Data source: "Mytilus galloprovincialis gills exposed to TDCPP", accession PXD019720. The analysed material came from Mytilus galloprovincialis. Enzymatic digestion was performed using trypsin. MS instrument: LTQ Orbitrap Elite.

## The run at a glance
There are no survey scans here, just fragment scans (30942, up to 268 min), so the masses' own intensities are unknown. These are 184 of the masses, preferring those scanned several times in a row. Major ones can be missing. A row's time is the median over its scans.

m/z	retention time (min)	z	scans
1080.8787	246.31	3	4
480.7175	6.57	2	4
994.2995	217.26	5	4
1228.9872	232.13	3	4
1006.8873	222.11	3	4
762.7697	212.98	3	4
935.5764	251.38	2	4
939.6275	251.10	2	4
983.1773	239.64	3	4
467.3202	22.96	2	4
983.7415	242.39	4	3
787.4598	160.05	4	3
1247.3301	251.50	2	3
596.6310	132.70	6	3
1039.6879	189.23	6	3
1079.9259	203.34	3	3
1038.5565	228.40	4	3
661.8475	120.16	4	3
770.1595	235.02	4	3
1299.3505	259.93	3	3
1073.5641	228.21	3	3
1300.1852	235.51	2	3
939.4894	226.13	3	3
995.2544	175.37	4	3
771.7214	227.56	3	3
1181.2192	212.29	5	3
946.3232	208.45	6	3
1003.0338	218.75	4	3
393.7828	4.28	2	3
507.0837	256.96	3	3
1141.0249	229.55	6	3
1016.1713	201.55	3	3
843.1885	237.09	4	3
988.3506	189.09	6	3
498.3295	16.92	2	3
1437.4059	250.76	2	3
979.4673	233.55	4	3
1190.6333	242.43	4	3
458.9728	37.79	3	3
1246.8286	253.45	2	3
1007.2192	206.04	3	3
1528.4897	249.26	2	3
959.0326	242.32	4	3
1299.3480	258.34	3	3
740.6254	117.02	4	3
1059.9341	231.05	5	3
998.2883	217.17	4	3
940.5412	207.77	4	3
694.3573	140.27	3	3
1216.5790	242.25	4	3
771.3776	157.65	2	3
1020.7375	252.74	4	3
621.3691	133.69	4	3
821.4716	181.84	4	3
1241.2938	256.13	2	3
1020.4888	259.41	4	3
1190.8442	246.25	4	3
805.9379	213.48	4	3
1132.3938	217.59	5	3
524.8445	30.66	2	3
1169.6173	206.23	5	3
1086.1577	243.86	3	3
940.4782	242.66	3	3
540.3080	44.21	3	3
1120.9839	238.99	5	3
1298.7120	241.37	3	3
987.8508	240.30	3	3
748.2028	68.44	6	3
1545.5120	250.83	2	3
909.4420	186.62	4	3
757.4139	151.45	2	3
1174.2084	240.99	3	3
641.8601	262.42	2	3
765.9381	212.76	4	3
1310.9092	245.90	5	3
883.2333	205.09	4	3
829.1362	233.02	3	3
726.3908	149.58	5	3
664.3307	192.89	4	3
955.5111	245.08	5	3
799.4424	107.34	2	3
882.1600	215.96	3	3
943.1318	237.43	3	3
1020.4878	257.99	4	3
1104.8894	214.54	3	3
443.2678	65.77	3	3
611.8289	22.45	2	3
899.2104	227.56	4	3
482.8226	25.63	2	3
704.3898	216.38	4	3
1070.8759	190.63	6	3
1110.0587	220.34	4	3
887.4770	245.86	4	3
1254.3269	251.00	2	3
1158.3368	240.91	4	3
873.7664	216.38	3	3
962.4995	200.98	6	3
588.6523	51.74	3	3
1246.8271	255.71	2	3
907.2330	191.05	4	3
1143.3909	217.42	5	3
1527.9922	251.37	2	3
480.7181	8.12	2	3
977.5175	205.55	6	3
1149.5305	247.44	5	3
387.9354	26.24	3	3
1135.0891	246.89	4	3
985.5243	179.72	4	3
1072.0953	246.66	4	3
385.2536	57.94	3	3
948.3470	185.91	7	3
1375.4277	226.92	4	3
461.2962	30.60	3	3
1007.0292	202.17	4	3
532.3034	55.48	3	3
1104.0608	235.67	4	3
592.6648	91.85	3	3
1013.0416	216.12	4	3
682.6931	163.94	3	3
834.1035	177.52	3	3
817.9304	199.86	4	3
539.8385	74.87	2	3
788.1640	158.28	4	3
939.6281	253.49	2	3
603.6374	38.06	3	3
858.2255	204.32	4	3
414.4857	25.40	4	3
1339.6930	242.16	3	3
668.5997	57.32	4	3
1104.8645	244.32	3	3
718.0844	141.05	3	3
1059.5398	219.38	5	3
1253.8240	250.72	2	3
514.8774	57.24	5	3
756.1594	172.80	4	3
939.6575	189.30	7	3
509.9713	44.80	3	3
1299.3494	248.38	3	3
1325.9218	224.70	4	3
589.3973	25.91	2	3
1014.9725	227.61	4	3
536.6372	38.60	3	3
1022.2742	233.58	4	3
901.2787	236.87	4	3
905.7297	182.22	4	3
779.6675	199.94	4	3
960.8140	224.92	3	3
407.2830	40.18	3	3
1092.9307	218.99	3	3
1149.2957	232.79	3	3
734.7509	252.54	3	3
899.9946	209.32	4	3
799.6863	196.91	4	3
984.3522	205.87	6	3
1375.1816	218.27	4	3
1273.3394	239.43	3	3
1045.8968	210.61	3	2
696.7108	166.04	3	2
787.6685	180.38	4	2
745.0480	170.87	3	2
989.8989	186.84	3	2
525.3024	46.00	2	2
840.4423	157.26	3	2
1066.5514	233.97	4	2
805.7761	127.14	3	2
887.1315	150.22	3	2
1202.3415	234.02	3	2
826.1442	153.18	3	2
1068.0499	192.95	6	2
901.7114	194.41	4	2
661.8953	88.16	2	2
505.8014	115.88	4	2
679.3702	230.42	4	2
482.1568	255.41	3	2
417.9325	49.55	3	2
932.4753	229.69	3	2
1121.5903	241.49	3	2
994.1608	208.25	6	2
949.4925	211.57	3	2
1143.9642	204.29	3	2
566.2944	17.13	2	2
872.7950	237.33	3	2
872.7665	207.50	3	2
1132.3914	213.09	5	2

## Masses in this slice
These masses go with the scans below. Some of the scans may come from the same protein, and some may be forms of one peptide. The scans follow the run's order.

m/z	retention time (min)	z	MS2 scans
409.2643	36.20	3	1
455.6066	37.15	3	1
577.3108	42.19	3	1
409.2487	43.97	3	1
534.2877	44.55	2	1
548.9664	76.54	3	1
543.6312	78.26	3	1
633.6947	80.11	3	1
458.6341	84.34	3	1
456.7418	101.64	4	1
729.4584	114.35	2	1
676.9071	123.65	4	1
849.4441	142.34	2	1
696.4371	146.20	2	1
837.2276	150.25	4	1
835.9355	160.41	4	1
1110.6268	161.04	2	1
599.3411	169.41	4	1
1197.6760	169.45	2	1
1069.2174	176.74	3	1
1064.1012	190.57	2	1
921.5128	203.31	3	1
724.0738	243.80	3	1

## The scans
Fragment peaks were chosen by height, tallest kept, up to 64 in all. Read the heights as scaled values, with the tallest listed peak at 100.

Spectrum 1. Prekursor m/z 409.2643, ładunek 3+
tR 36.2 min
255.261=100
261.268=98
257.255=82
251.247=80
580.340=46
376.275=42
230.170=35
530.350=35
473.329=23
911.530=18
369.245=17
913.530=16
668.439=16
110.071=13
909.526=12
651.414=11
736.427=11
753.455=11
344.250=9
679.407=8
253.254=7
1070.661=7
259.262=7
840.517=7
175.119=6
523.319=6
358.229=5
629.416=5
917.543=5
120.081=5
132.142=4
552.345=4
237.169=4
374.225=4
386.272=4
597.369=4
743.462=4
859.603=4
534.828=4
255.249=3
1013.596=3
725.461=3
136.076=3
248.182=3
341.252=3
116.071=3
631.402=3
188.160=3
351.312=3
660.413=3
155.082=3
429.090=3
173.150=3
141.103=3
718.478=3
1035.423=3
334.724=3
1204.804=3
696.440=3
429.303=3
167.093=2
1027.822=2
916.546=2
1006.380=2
Annotation: 230.170 = whole tag | 237.169 = y2++ | 376.275 = y1+ | 386.272 = b1+ | 473.329 = y2+ | 523.319 = b3-NH3+ | 530.350 = y3+ | 580.340 = b4-NH3+ | 597.369 = b4+ | 629.416 = y4+ | 668.439 = a5+ | 679.407 = b5-NH3+ | 696.440 = b5+ | 725.461 = a6+ | 736.427 = b6-NH3+ | 743.462 = y6+ | 753.455 = b6+ | 840.517 = y7+
What it could be:
#1 [+229.1629]-RPGGVGPK[+229.1629] 99%

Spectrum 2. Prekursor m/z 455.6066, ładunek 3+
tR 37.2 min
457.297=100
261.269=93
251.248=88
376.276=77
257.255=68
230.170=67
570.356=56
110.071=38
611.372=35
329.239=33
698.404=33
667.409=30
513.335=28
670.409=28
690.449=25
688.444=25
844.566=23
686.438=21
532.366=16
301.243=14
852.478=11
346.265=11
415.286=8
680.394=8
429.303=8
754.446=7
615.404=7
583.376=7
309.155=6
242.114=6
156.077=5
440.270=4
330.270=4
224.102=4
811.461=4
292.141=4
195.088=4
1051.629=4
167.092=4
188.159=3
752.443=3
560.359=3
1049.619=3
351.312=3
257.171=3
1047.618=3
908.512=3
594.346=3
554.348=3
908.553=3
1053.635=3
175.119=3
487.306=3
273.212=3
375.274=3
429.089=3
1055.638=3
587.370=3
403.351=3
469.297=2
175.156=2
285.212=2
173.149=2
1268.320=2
Annotation: 110.071 = Imm-H | 167.092 = internal-GH-CO | 195.088 = internal-GH | 224.102 = internal-PGS-H2O | 230.170 = whole tag | 242.114 = internal-PGS | 257.171 = y2++ | 292.141 = internal-PGH | 301.243 = a1+ | 329.239 = b1+ | 376.276 = y1+ | 429.303 = a2+ | 440.270 = b2-NH3+ | 457.297 = b2+ | 513.335 = y2+ | 554.348 = b3+ | 570.356 = y3+ | 583.376 = a4+ | 594.346 = b4-NH3+ | 611.372 = b4+ | 667.409 = y4+ | 670.409 = a5+ | 680.394 = b5-H2O+ | 698.404 = b5+ | 754.446 = y5+ | 811.461 = y6+ | 852.478 = b7+ | 908.512 = y7+
What it could be:
#1 [+229.1629]-VQPGSPGHK[+229.1629] 99%

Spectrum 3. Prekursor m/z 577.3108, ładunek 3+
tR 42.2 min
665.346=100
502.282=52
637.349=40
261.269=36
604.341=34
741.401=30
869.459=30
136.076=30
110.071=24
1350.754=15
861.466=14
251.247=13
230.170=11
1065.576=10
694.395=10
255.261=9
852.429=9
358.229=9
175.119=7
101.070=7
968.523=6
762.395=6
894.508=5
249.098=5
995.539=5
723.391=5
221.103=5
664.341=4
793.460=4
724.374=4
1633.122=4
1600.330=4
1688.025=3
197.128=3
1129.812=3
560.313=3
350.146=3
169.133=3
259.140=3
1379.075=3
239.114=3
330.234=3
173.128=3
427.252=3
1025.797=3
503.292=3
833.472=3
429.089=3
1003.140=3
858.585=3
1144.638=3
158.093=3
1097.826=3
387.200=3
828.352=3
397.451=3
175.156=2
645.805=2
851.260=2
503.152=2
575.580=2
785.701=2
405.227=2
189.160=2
Annotation: 101.070 = Imm-Q | 110.071 = Imm-H | 136.076 = Imm-Y | 158.093 = y1-NH3+ | 169.133 = internal-PV-CO | 175.119 = y1+ | 197.128 = internal-PV | 221.103 = internal-HT-H2O | 230.170 = whole tag | 239.114 = internal-HT | 259.140 = y2-NH3+ | 330.234 = a1+ | 358.229 = b1+ | 387.200 = y3-NH3+ | 427.252 = b2-H2O+ | 502.282 = b3+ | 503.292 = y4+ | 604.341 = y5+ | 637.349 = a4+ | 665.346 = b4+ | 723.391 = y6-H2O+ | 724.374 = y6-NH3+ | 741.401 = y6+ | 762.395 = b5+ | 833.472 = a6+ | 852.429 = y7-NH3+ | 861.466 = b6+ | 869.459 = y7+ | 968.523 = y8+ | 1065.576 = y9+
What it could be:
#1 [+229.1629]-QSGYPVQHTVQTR 99%

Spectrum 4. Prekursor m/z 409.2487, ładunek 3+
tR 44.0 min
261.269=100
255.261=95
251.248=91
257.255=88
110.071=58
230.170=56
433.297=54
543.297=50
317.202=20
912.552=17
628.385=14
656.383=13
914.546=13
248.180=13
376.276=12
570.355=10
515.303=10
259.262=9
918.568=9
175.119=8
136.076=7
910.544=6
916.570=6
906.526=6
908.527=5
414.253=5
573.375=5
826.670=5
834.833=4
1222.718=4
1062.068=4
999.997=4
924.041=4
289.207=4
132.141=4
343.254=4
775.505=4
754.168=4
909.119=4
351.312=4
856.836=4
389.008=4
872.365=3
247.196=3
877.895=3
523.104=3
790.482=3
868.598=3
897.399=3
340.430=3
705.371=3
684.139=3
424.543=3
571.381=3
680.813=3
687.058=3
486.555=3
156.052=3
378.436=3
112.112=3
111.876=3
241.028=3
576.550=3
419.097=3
Annotation: 110.071 = Imm-H | 230.170 = whole tag | 289.207 = a1+ | 317.202 = b1+ | 376.276 = y1+ | 414.253 = b2+ | 433.297 = y2+ | 515.303 = a3+ | 543.297 = b3+ | 570.355 = y3+ | 628.385 = a4+ | 656.383 = b4+
What it could be:
#1 [+229.1629]-SPELHGK[+229.1629] 85%

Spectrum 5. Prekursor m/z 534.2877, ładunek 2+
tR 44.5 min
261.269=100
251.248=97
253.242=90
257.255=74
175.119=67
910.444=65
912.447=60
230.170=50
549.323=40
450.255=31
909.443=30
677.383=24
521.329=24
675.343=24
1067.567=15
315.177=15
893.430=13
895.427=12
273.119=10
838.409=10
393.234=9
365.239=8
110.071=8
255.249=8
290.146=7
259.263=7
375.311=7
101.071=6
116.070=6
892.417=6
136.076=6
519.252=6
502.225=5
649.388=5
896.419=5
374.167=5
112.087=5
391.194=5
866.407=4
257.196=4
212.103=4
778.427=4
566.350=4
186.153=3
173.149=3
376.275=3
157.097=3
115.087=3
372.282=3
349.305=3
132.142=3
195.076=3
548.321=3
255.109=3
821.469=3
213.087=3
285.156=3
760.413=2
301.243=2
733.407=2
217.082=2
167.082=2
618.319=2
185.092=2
Annotation: 101.071 = Imm-Q | 112.087 = Imm-R-NH3 | 136.076 = Imm-Y | 175.119 = y1+ | 230.170 = whole tag | 273.119 = y2-NH3+ | 285.156 = internal-GVQ | 290.146 = y2+ | 365.239 = a1+ | 374.167 = y3-NH3+ | 391.194 = y3+ | 393.234 = b1+ | 450.255 = b2+ | 502.225 = y4-NH3+ | 519.252 = y4+ | 521.329 = a3+ | 549.323 = b3+ | 618.319 = y5+ | 649.388 = a4+ | 675.343 = y6+ | 677.383 = b4+ | 760.413 = b5-H2O+ | 778.427 = b5+ | 1067.567 = prec+
What it could be:
#1 [+229.1629]-YGVQTDR 99%

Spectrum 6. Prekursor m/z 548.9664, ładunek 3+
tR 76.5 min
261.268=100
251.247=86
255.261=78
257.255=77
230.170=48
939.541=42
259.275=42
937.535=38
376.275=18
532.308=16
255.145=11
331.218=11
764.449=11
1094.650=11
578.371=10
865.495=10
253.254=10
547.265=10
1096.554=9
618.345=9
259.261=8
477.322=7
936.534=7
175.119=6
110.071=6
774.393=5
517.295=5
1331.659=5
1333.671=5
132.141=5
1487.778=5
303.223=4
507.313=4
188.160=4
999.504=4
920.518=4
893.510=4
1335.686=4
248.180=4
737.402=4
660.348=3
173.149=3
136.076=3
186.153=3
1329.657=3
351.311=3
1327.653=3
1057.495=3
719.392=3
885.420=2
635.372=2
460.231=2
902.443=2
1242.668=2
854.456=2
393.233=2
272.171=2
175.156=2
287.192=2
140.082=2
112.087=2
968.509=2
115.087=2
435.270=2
Annotation: 112.087 = Imm-R-NH3 | 136.076 = Imm-Y | 175.119 = y1+ | 230.170 = whole tag | 255.145 = y2-NH3+ | 272.171 = y2+ | 393.233 = b1+ | 460.231 = y4+ | 532.308 = b2-NH3+ | 547.265 = y5+ | 660.348 = y6+ | 774.393 = y7+ | 885.420 = y8-NH3+ | 902.443 = y8+ | 968.509 = b6-NH3+ | 999.504 = y9+ | 1096.554 = y10+ | 1242.668 = b9+
What it could be:
#1 [+229.1629]-YRPPQNISGMPR 90%

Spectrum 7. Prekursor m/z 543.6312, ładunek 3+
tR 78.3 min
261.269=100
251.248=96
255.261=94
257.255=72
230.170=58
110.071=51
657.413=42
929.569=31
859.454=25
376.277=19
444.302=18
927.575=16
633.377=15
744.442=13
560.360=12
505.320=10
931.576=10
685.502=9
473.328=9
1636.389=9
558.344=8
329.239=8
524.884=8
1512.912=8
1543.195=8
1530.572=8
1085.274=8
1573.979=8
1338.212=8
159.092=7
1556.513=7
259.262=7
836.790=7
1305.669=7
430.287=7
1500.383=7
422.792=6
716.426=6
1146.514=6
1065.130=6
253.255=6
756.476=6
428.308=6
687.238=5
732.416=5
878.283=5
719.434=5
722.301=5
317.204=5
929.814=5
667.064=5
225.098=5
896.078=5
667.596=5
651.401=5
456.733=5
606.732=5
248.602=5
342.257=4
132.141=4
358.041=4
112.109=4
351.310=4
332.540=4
Annotation: 110.071 = Imm-H | 159.092 = Imm-W | 230.170 = whole tag | 317.204 = b1+ | 376.277 = y1+ | 473.328 = a3+ | 505.320 = y2+ | 558.344 = b4+ | 633.377 = y3+ | 859.454 = b6+
What it could be:
#1 [+229.1629]-SALGWDHQEK[+229.1629] 99%

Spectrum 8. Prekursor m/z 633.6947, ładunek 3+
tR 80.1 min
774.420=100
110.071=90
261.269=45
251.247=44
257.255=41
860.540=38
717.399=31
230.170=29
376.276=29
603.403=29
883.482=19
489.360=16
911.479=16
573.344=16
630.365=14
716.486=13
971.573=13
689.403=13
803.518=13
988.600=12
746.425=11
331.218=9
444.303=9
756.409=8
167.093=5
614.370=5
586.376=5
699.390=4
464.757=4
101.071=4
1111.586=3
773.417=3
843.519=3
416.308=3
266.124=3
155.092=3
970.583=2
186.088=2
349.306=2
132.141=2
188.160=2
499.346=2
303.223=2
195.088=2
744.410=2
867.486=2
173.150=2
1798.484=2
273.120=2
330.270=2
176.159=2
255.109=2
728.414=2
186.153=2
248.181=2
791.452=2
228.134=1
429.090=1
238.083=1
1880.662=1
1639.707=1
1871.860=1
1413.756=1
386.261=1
Annotation: 101.071 = Imm-Q | 110.071 = Imm-H | 167.093 = internal-GH-CO | 186.088 = internal-QG | 195.088 = internal-GH | 228.134 = internal-LN | 230.170 = whole tag | 255.109 = internal-QGS-H2O | 266.124 = internal-HQ | 273.120 = internal-QGS | 303.223 = a1+ | 331.218 = b1+ | 376.276 = y1+ | 416.308 = a2+ | 444.303 = b2+ | 489.360 = y2+ | 573.344 = b3+ | 586.376 = y3-NH3+ | 603.403 = y3+ | 630.365 = b4+ | 689.403 = a5+ | 699.390 = b5-H2O+ | 716.486 = y4+ | 717.399 = b5+ | 746.425 = a6+ | 756.409 = b6-H2O+ | 774.420 = b6+ | 803.518 = y5+ | 843.519 = y6-NH3+ | 860.540 = y6+ | 883.482 = a7+ | 911.479 = b7+ | 970.583 = y7-H2O+ | 971.573 = y7-NH3+ | 988.600 = y7+
What it could be:
#1 [+229.1629]-TIEGSGHQGSLNLK[+229.1629] 99%

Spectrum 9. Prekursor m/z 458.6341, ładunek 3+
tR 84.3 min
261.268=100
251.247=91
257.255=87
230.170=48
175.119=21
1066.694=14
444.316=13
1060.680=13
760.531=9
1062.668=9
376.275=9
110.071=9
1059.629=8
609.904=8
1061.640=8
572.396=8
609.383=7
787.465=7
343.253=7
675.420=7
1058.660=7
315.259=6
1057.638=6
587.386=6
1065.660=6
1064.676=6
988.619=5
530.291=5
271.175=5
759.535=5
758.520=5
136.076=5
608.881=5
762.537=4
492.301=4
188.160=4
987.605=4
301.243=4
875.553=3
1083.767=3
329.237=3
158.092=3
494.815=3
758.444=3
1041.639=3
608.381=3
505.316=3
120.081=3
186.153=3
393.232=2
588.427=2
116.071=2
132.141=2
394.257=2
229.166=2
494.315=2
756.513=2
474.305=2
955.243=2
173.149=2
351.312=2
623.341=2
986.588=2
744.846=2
Annotation: 158.092 = y1-NH3+ | 175.119 = y1+ | 230.170 = whole tag | 271.175 = y2-NH3+ | 394.257 = b3++ | 474.305 = y4+ | 494.315 = b5++ | 587.386 = y5+ | 787.465 = y7+
What it could be:
#1 [+229.1629]-K[+229.1629]AELSVLR 90%

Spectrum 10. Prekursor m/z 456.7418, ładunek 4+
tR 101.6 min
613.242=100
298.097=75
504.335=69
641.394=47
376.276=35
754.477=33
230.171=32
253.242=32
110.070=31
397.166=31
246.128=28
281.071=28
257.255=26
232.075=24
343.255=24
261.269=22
Annotation: 110.070 = Imm-H | 230.171 = whole tag | 232.075 = internal-AC[+57.0215] | 298.097 = b2+ | 376.276 = y1+ | 397.166 = b3+ | 504.335 = y2+ | 613.242 = b5+ | 641.394 = y3+ | 754.477 = y4+
What it could be:
#1 C[+57.0215]HVTDIAC[+57.0215]LLHQK[+229.1629] 99%

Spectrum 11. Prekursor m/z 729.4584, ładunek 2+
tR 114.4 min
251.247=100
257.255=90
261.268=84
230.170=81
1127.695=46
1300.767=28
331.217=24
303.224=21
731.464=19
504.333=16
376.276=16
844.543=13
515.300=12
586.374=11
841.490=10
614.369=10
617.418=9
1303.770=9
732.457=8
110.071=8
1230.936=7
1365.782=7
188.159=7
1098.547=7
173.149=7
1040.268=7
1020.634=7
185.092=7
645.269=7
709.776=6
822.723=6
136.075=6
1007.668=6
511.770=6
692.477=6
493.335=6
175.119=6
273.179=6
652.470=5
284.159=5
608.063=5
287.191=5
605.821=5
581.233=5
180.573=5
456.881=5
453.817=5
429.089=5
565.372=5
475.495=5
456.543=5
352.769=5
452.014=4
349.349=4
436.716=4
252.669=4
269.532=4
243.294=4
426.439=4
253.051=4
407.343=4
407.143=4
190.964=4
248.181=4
Annotation: 230.170 = whole tag | 284.159 = internal-PSV | 303.224 = a1+ | 331.217 = b1+ | 376.276 = y1+ | 504.333 = y2+ | 515.300 = b3+ | 586.374 = a4+ | 614.369 = b4+ | 617.418 = y3+ | 731.464 = y4+ | 841.490 = b6+ | 844.543 = y5+ | 1127.695 = y8+
What it could be:
#1 [+229.1629]-TPSVINLQK[+229.1629] 99%

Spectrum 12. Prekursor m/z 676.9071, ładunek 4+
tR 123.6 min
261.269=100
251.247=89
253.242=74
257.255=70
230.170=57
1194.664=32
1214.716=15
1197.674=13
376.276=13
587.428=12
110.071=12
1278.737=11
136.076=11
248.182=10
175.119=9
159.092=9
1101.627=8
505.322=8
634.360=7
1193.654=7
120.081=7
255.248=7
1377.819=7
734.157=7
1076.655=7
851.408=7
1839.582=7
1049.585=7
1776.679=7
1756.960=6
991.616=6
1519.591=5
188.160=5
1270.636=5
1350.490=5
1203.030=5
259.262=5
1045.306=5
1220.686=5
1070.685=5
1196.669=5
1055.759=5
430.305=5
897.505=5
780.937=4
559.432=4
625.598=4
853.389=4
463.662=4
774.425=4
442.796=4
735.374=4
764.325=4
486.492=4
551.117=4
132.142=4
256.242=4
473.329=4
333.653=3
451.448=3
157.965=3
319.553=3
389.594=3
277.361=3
Annotation: 159.092 = Imm-W | 230.170 = whole tag | 376.276 = y1+ | 505.322 = y2+ | 559.432 = a1+ | 587.428 = b1+ | 634.360 = y3+ | 991.616 = y4+ | 1101.627 = b6+ | 1197.674 = b7-NH3+ | 1214.716 = b7+ | 1278.737 = y6+ | 1377.819 = y7+
What it could be:
#1 [+229.1629]-K[+229.1629]PSSDQLIVTWK[+229.1629]EEK[+229.1629] 90%

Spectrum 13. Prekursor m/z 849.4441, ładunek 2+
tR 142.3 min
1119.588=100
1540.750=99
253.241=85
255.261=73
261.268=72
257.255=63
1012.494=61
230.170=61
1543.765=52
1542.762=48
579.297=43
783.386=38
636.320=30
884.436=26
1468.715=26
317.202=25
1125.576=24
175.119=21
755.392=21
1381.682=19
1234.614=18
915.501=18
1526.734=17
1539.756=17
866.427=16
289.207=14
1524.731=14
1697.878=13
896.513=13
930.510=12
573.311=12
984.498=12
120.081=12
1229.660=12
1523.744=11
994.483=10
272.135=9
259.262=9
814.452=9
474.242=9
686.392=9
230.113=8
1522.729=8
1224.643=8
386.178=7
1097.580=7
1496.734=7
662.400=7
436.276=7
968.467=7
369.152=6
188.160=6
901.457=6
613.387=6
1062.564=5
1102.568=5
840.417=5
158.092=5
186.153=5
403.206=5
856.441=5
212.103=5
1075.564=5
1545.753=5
Annotation: 120.081 = Imm-F | 158.092 = y1-NH3+ | 175.119 = y1+ | 212.103 = internal-TQ-H2O | 230.113 = internal-TQ | 230.170 = whole tag | 272.135 = y2-NH3+ | 289.207 = a1+ | 317.202 = b1+ | 386.178 = y3-NH3+ | 403.206 = y3+ | 436.276 = a2+ | 474.242 = y4+ | 573.311 = y5+ | 579.297 = b3+ | 636.320 = b4+ | 686.392 = y6+ | 755.392 = a5+ | 783.386 = b5+ | 814.452 = y7+ | 856.441 = a6+ | 866.427 = b6-H2O+ | 884.436 = b6+ | 915.501 = y8+ | 984.498 = a7+ | 994.483 = b7-H2O+ | 1012.494 = b7+ | 1062.564 = y9+ | 1097.580 = a8+ | 1102.568 = y10-NH3+ | 1119.588 = y10+ | 1125.576 = b8+ | 1224.643 = b9+ | 1234.614 = y11+ | 1381.682 = y12+ | 1697.878 = prec+
What it could be:
#1 [+229.1629]-SFDGFTQIVANNR 99%

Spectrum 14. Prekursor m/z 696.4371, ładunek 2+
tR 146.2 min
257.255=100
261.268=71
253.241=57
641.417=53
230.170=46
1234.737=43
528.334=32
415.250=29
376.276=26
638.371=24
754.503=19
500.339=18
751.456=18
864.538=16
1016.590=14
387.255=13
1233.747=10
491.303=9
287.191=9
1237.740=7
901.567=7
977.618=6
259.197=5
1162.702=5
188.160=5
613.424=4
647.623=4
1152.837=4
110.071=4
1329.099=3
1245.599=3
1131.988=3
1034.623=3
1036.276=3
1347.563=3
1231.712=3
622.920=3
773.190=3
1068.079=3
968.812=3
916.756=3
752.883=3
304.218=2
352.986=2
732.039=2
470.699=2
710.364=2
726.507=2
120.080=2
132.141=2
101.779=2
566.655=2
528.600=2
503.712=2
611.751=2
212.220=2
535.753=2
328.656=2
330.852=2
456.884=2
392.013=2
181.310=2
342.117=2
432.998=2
Annotation: 120.080 = Imm-F | 230.170 = whole tag | 259.197 = a1+ | 287.191 = b1+ | 376.276 = y1+ | 387.255 = a2+ | 415.250 = b2+ | 491.303 = y2+ | 500.339 = a3+ | 528.334 = b3+ | 613.424 = a4+ | 638.371 = y3+ | 641.417 = b4+ | 726.507 = a5+ | 751.456 = y4+ | 754.503 = b5+ | 864.538 = y5+ | 901.567 = b6+ | 977.618 = y6+ | 1016.590 = b7+
What it could be:
#1 [+229.1629]-GQILIFDK[+229.1629] 99%

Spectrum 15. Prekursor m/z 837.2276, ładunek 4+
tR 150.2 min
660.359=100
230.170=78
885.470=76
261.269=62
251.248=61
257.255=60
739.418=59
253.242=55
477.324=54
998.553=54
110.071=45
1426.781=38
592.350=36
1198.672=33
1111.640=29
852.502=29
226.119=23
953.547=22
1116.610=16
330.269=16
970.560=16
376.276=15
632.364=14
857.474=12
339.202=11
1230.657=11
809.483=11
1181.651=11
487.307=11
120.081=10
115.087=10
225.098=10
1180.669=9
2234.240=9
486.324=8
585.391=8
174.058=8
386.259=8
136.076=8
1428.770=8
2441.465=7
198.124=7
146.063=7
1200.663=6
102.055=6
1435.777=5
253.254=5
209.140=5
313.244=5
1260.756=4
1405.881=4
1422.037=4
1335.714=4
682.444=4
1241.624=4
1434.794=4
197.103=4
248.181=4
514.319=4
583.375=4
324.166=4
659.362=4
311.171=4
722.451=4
Annotation: 102.055 = Imm-E | 110.071 = Imm-H | 120.081 = Imm-F | 136.076 = Imm-Y | 146.063 = a1+ | 174.058 = b1+ | 197.103 = internal-SH-CO | 198.124 = internal-PQ-CO | 225.098 = internal-SH | 226.119 = internal-PQ | 230.170 = whole tag | 311.171 = internal-PVN | 324.166 = internal-SHV | 339.202 = internal-PQI | 376.276 = y1+ | 477.324 = y2+ | 486.324 = internal-QK[+229.1629] | 487.307 = internal-EK[+229.1629] | 583.375 = internal-K[+229.1629]PQ | 585.391 = internal-VQK[+229.1629] | 592.350 = y3+ | 632.364 = a3+ | 659.362 = b9-H2O++ | 660.359 = b3+ | 682.444 = internal-VQK[+229.1629]P | 722.451 = internal-HVQK[+229.1629] | 739.418 = y4+ | 852.502 = y5+ | 857.474 = a5+ | 885.470 = b5+ | 953.547 = y6+ | 970.560 = a6+ | 998.553 = b6+ | 1111.640 = b7+ | 1116.610 = y7+ | 1180.669 = b8-H2O+ | 1181.651 = b8-NH3+ | 1198.672 = b8+ | 1230.657 = y8+ | 1426.781 = y10+ | 1434.794 = b10+
What it could be:
#1 [+42.0106]-MEK[+229.1629]PQIISHVQK[+229.1629]PVNYTLFDTK[+229.1629] 99%

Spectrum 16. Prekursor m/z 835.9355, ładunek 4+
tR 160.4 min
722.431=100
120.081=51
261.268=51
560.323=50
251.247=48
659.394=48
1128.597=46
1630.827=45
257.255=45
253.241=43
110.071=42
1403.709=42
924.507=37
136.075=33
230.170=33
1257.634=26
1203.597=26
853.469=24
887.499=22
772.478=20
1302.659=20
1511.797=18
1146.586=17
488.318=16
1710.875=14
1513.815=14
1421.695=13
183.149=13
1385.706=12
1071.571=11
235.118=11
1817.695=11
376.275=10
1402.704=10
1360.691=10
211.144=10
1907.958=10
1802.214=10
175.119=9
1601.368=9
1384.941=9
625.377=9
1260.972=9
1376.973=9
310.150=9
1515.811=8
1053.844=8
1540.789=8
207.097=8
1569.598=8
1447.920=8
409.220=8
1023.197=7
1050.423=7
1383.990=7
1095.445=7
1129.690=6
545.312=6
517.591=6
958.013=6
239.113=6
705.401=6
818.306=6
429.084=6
Annotation: 110.071 = Imm-H | 120.081 = Imm-F | 136.075 = Imm-Y | 175.119 = y1+ | 183.149 = internal-PI-CO | 211.144 = internal-PI | 230.170 = whole tag | 235.118 = internal-PH | 239.113 = internal-TH | 310.150 = internal-THA | 409.220 = internal-VTHA | 488.318 = y4+ | 560.323 = b4+ | 625.377 = y5+ | 659.394 = b5+ | 705.401 = y6-NH3+ | 722.431 = y6+ | 772.478 = b6+ | 853.469 = y7+ | 887.499 = b7+ | 924.507 = y8+ | 1071.571 = y9+ | 1128.597 = y10+ | 1146.586 = b10+ | 1203.597 = b11+ | 1257.634 = y11+ | 1302.659 = b12+ | 1385.706 = b13-H2O+ | 1402.704 = y12-H2O+ | 1403.709 = b13+ | 1540.789 = b14+ | 1630.827 = y14+ | 1710.875 = b16+
What it could be:
#1 [+229.1629]-TTGAVLDSGDGVTHAVPIYEGFAMPHSIIR 99%

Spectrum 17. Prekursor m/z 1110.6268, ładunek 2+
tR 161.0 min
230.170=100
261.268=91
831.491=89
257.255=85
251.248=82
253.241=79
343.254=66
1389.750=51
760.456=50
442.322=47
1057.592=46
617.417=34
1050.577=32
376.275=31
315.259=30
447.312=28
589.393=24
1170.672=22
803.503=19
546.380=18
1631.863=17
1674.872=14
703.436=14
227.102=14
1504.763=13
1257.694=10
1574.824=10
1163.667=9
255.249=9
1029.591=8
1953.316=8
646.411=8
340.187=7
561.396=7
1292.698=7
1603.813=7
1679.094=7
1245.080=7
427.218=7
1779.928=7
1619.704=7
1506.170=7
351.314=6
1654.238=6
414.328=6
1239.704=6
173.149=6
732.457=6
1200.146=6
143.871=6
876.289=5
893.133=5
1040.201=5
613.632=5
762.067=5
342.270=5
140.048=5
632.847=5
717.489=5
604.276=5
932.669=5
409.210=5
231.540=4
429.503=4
Annotation: 227.102 = internal-PE | 230.170 = whole tag | 315.259 = a1+ | 340.187 = internal-PEI | 343.254 = b1+ | 376.275 = y1+ | 414.328 = a2+ | 427.218 = internal-PEIS | 442.322 = b2+ | 447.312 = y2+ | 546.380 = y3+ | 561.396 = a3+ | 589.393 = b3+ | 617.417 = y4+ | 646.411 = b4+ | 703.436 = b5+ | 732.457 = a6+ | 760.456 = b6+ | 831.491 = b7+ | 1029.591 = a9+ | 1050.577 = y8+ | 1057.592 = b9+ | 1163.667 = y9+ | 1170.672 = b10+ | 1239.704 = b11-H2O+ | 1257.694 = b11+ | 1292.698 = y10+ | 1389.750 = y11+ | 1504.763 = b13+ | 1574.824 = y14+ | 1603.813 = b14+ | 1631.863 = y15+ | 1674.872 = b15+
What it could be:
#1 [+229.1629]-IVFGGGAPEISC[+57.0215]SVAVAK[+229.1629] 99%

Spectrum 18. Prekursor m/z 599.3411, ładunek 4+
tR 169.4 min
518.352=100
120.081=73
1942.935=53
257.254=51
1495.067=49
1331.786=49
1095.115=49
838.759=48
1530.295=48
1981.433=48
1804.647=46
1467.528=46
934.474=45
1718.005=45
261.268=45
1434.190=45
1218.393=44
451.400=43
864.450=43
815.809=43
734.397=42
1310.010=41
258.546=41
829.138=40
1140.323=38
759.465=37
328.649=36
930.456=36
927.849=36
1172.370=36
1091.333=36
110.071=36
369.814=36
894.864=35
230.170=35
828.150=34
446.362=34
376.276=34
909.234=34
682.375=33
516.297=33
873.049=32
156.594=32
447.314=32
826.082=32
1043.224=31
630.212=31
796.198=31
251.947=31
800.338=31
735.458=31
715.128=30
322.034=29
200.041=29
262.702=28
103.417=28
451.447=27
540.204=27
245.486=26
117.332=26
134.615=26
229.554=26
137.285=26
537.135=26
Annotation: 120.081 = Imm-F | 230.170 = whole tag | 376.276 = y1+ | 447.314 = y2+ | 516.297 = b3+ | 518.352 = y3+ | 734.397 = b5+ | 934.474 = b7+
What it could be:
#1 [+229.1629]-GQTFAEAVTQPGITFVAAK[+229.1629] 90%

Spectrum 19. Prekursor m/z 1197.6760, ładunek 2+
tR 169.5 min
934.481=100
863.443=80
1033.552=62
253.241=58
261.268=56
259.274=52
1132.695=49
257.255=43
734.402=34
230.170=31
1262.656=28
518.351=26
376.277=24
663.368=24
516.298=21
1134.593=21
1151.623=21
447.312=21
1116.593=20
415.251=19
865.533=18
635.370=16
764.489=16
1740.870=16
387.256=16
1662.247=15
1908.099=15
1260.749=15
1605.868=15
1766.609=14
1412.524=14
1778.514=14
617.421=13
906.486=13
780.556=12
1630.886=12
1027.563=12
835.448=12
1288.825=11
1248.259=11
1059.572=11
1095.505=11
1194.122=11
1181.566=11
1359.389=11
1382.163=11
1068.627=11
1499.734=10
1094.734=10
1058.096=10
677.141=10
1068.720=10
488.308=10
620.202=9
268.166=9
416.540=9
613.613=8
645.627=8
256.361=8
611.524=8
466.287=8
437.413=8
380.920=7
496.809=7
Same neutral mass as scan 18, at another charge and at about the same time. Recurring here: scan 18's b3+, b5+, b7+, y1+, y2+ and y3+.
Annotation: 230.170 = whole tag | 268.166 = internal-PGI | 376.277 = y1+ | 387.256 = a2+ | 415.251 = b2+ | 447.312 = y2+ | 488.308 = a3+ | 516.298 = b3+ | 518.351 = y3+ | 617.421 = y4+ | 635.370 = a4+ | 663.368 = b4+ | 734.402 = b5+ | 764.489 = y5+ | 835.448 = a6+ | 863.443 = b6+ | 865.533 = y6+ | 906.486 = a7+ | 934.481 = b7+ | 1033.552 = b8+ | 1116.593 = b9-H2O+ | 1132.695 = y9+ | 1134.593 = b9+ | 1260.749 = y10+ | 1262.656 = b10+ | 1630.886 = b14+
What it could be:
#1 [+229.1629]-GQTFAEAVTQPGITFVAAK[+229.1629] 99%

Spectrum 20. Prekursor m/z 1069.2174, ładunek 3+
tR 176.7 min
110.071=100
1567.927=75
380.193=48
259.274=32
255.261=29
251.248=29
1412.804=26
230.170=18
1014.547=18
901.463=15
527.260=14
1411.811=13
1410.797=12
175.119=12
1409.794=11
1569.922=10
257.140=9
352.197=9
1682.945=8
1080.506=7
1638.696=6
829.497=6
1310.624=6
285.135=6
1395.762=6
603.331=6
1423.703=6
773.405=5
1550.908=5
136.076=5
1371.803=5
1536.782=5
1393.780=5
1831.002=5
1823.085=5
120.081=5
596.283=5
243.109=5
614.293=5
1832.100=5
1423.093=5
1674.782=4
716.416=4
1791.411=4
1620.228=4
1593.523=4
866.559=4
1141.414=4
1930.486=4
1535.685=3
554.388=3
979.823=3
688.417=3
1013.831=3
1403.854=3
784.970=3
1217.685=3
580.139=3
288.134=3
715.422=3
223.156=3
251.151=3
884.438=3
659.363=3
Annotation: 110.071 = Imm-H | 120.081 = Imm-F | 136.076 = Imm-Y | 175.119 = y1+ | 223.156 = internal-LH-CO | 230.170 = whole tag | 243.109 = internal-NQ | 251.151 = internal-LH | 257.140 = internal-HF-CO | 285.135 = internal-HF | 352.197 = a3+ | 380.193 = b3+ | 527.260 = b4+ | 554.388 = internal-PVK[+229.1629] | 614.293 = b5+ | 659.363 = y5+ | 773.405 = y6+ | 884.438 = y7-NH3+ | 901.463 = y7+ | 1014.547 = y8+ | 1371.803 = y9+ | 1550.908 = y11-NH3+ | 1567.927 = y11+ | 1682.945 = y12+
What it could be:
#1 [+42.0106]-SLHFSANQYTNAFDPVK[+229.1629]LQNWQVAR 99%

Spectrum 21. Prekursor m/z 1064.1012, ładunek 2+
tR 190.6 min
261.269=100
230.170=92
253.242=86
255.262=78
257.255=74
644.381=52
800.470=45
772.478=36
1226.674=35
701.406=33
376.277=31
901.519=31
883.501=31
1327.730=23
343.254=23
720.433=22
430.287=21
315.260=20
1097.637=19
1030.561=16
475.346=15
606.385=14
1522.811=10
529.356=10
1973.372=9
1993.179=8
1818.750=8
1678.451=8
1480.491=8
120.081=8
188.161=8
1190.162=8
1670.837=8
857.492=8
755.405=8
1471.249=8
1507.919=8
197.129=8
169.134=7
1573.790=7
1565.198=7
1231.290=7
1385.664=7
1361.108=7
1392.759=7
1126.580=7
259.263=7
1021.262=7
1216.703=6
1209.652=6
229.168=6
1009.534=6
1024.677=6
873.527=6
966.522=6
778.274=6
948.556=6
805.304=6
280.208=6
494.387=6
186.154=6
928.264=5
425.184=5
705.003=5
Annotation: 120.081 = Imm-F | 230.170 = whole tag | 315.260 = a1+ | 343.254 = b1+ | 376.277 = y1+ | 425.184 = internal-FYN | 430.287 = b2+ | 475.346 = y2+ | 529.356 = b3+ | 606.385 = y3+ | 644.381 = b4+ | 701.406 = b5+ | 720.433 = y4+ | 772.478 = a6+ | 800.470 = b6+ | 873.527 = a7+ | 883.501 = y5+ | 901.519 = b7+ | 1030.561 = y6+ | 1097.637 = b9+ | 1209.652 = y8-NH3+ | 1226.674 = y8+ | 1327.730 = y9+
What it could be:
#1 [+229.1629]-ISVDGVTPVFYNMVK[+229.1629] 99%

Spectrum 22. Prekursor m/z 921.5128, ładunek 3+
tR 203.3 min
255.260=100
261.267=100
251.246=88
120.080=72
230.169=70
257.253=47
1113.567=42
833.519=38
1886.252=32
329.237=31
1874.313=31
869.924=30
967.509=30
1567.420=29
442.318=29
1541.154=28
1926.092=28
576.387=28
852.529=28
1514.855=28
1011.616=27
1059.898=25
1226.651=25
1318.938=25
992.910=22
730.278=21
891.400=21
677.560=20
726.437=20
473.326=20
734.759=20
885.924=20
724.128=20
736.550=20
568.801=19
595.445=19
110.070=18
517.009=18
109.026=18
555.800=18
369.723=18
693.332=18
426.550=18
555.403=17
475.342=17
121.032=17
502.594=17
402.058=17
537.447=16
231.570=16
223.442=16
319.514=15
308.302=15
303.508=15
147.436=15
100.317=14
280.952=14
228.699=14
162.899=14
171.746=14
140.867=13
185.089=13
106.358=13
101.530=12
Annotation: 120.080 = Imm-F | 230.169 = whole tag | 475.342 = y2+ | 576.387 = y3+ | 833.519 = y6+ | 1113.567 = b9+ | 1226.651 = b10+
What it could be:
#1 [+229.1629]-YGTGSLTGFLSTDSVTIGSITVK[+229.1629] 60%

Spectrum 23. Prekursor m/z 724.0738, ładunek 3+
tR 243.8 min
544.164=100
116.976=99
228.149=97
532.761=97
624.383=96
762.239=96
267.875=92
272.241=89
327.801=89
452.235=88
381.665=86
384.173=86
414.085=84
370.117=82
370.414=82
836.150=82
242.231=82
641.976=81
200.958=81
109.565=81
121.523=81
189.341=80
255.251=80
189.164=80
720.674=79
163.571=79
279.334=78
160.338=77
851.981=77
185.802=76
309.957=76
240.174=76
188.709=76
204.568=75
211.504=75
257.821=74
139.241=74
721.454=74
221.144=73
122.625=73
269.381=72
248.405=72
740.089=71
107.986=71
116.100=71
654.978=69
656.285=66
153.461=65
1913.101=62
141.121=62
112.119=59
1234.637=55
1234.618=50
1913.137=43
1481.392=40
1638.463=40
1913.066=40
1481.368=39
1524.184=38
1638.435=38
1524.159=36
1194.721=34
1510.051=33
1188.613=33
Annotation: -
What it could be: unknown

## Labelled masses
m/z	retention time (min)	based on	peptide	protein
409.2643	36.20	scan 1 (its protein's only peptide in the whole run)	[+229.1629]-RPGGVGPK[+229.1629]	Uncharacterized protein (A0A8B6DZP0) (rests on one peptide)
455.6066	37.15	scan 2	[+229.1629]-VQPGSPGHK[+229.1629]	PDZ GRASP-type domain-containing protein (A0A8B6BRR1)
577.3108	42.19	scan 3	[+229.1629]-QSGYPVQHTVQTR	Uncharacterized protein (A0A8B6ECQ5)
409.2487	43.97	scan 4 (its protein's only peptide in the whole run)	[+229.1629]-SPELHGK[+229.1629]	Dystrophin (A0A8B6FUS8) (rests on one peptide)
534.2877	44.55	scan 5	[+229.1629]-YGVQTDR	Cortactin (A0A8B6BP95)
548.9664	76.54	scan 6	[+229.1629]-YRPPQNISGMPR	Uncharacterized protein (A0A8B6ECQ5)
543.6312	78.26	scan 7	[+229.1629]-SALGWDHQEK[+229.1629]	Cortactin (A0A8B6BP95)
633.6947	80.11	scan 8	[+229.1629]-TIEGSGHQGSLNLK[+229.1629]	Cortactin (A0A8B6BP95)
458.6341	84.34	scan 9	[+229.1629]-K[+229.1629]AELSVLR	Sorting nexin-2 (A0A8B6DEG7)
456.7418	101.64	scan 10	C[+57.0215]HVTDIAC[+57.0215]LLHQK[+229.1629]	Cathepsin D (A0A8B6D4C8)
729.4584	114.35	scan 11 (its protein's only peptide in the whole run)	[+229.1629]-TPSVINLQK[+229.1629]	MYND-type domain-containing protein (A0A8B6EJE9) (rests on one peptide)
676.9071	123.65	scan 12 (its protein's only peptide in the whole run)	[+229.1629]-K[+229.1629]PSSDQLIVTWK[+229.1629]EEK[+229.1629]	Protein FAM91A1 (A0A8B6C1B5) (rests on one peptide)
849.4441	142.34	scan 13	[+229.1629]-SFDGFTQIVANNR	Cilia- and flagella-associated protein 126 (A0A8B6HJY0)
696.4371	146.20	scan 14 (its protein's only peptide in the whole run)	[+229.1629]-GQILIFDK[+229.1629]	MgC1q5 (rests on one peptide)
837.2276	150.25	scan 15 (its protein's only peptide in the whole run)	[+42.0106]-MEK[+229.1629]PQIISHVQK[+229.1629]PVNYTLFDTK[+229.1629]	Dynein axonemal assembly factor 10 (A0A8B6D802) (rests on one peptide)
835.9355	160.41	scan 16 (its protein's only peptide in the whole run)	[+229.1629]-TTGAVLDSGDGVTHAVPIYEGFAMPHSIIR	Centractin (A0A8B6FXI7) (rests on one peptide)
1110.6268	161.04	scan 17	[+229.1629]-IVFGGGAPEISC[+57.0215]SVAVAK[+229.1629]	T-complex protein 1 subunit epsilon (A0A8B6BGH3)
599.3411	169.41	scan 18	[+229.1629]-GQTFAEAVTQPGITFVAAK[+229.1629]	Cathepsin D (A0A8B6D4C8)
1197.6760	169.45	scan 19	[+229.1629]-GQTFAEAVTQPGITFVAAK[+229.1629]	Cathepsin D (A0A8B6D4C8)
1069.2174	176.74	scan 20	[+42.0106]-SLHFSANQYTNAFDPVK[+229.1629]LQNWQVAR	Cilia- and flagella-associated protein 126 (A0A8B6HJY0)
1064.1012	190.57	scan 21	[+229.1629]-ISVDGVTPVFYNMVK[+229.1629]	Cathepsin D (A0A8B6D4C8)
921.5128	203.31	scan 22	[+229.1629]-YGTGSLTGFLSTDSVTIGSITVK[+229.1629] (uncertain)	Cathepsin D (A0A8B6D4C8), if the peptide is right
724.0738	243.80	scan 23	unknown	-

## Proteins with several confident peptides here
- Scans 3 and 6: 2 peptides of Uncharacterized protein (MGAL_10B060904, A0A8B6ECQ5). These scans cover residues 328-352 of its 1080 residues.
- Scans 5, 7 and 8: 3 peptides of Cortactin (MGAL_10B060792, A0A8B6BP95). These scans cover residues 141-154, 260-266 and 381-390 of its 723 residues.
- Scans 10, 18, 19 and 21: 3 peptides of Cathepsin D (MGAL_10B023626, A0A8B6D4C8). These scans cover residues 100-112, 155-173 and 185-199 of its 399 residues. Scan 22 may belong here too.
- Scans 13 and 20: 2 peptides of Cilia- and flagella-associated protein 126 (MGAL_10B037626, A0A8B6HJY0). These scans cover residues 2-26 and 34-46 of its 238 residues.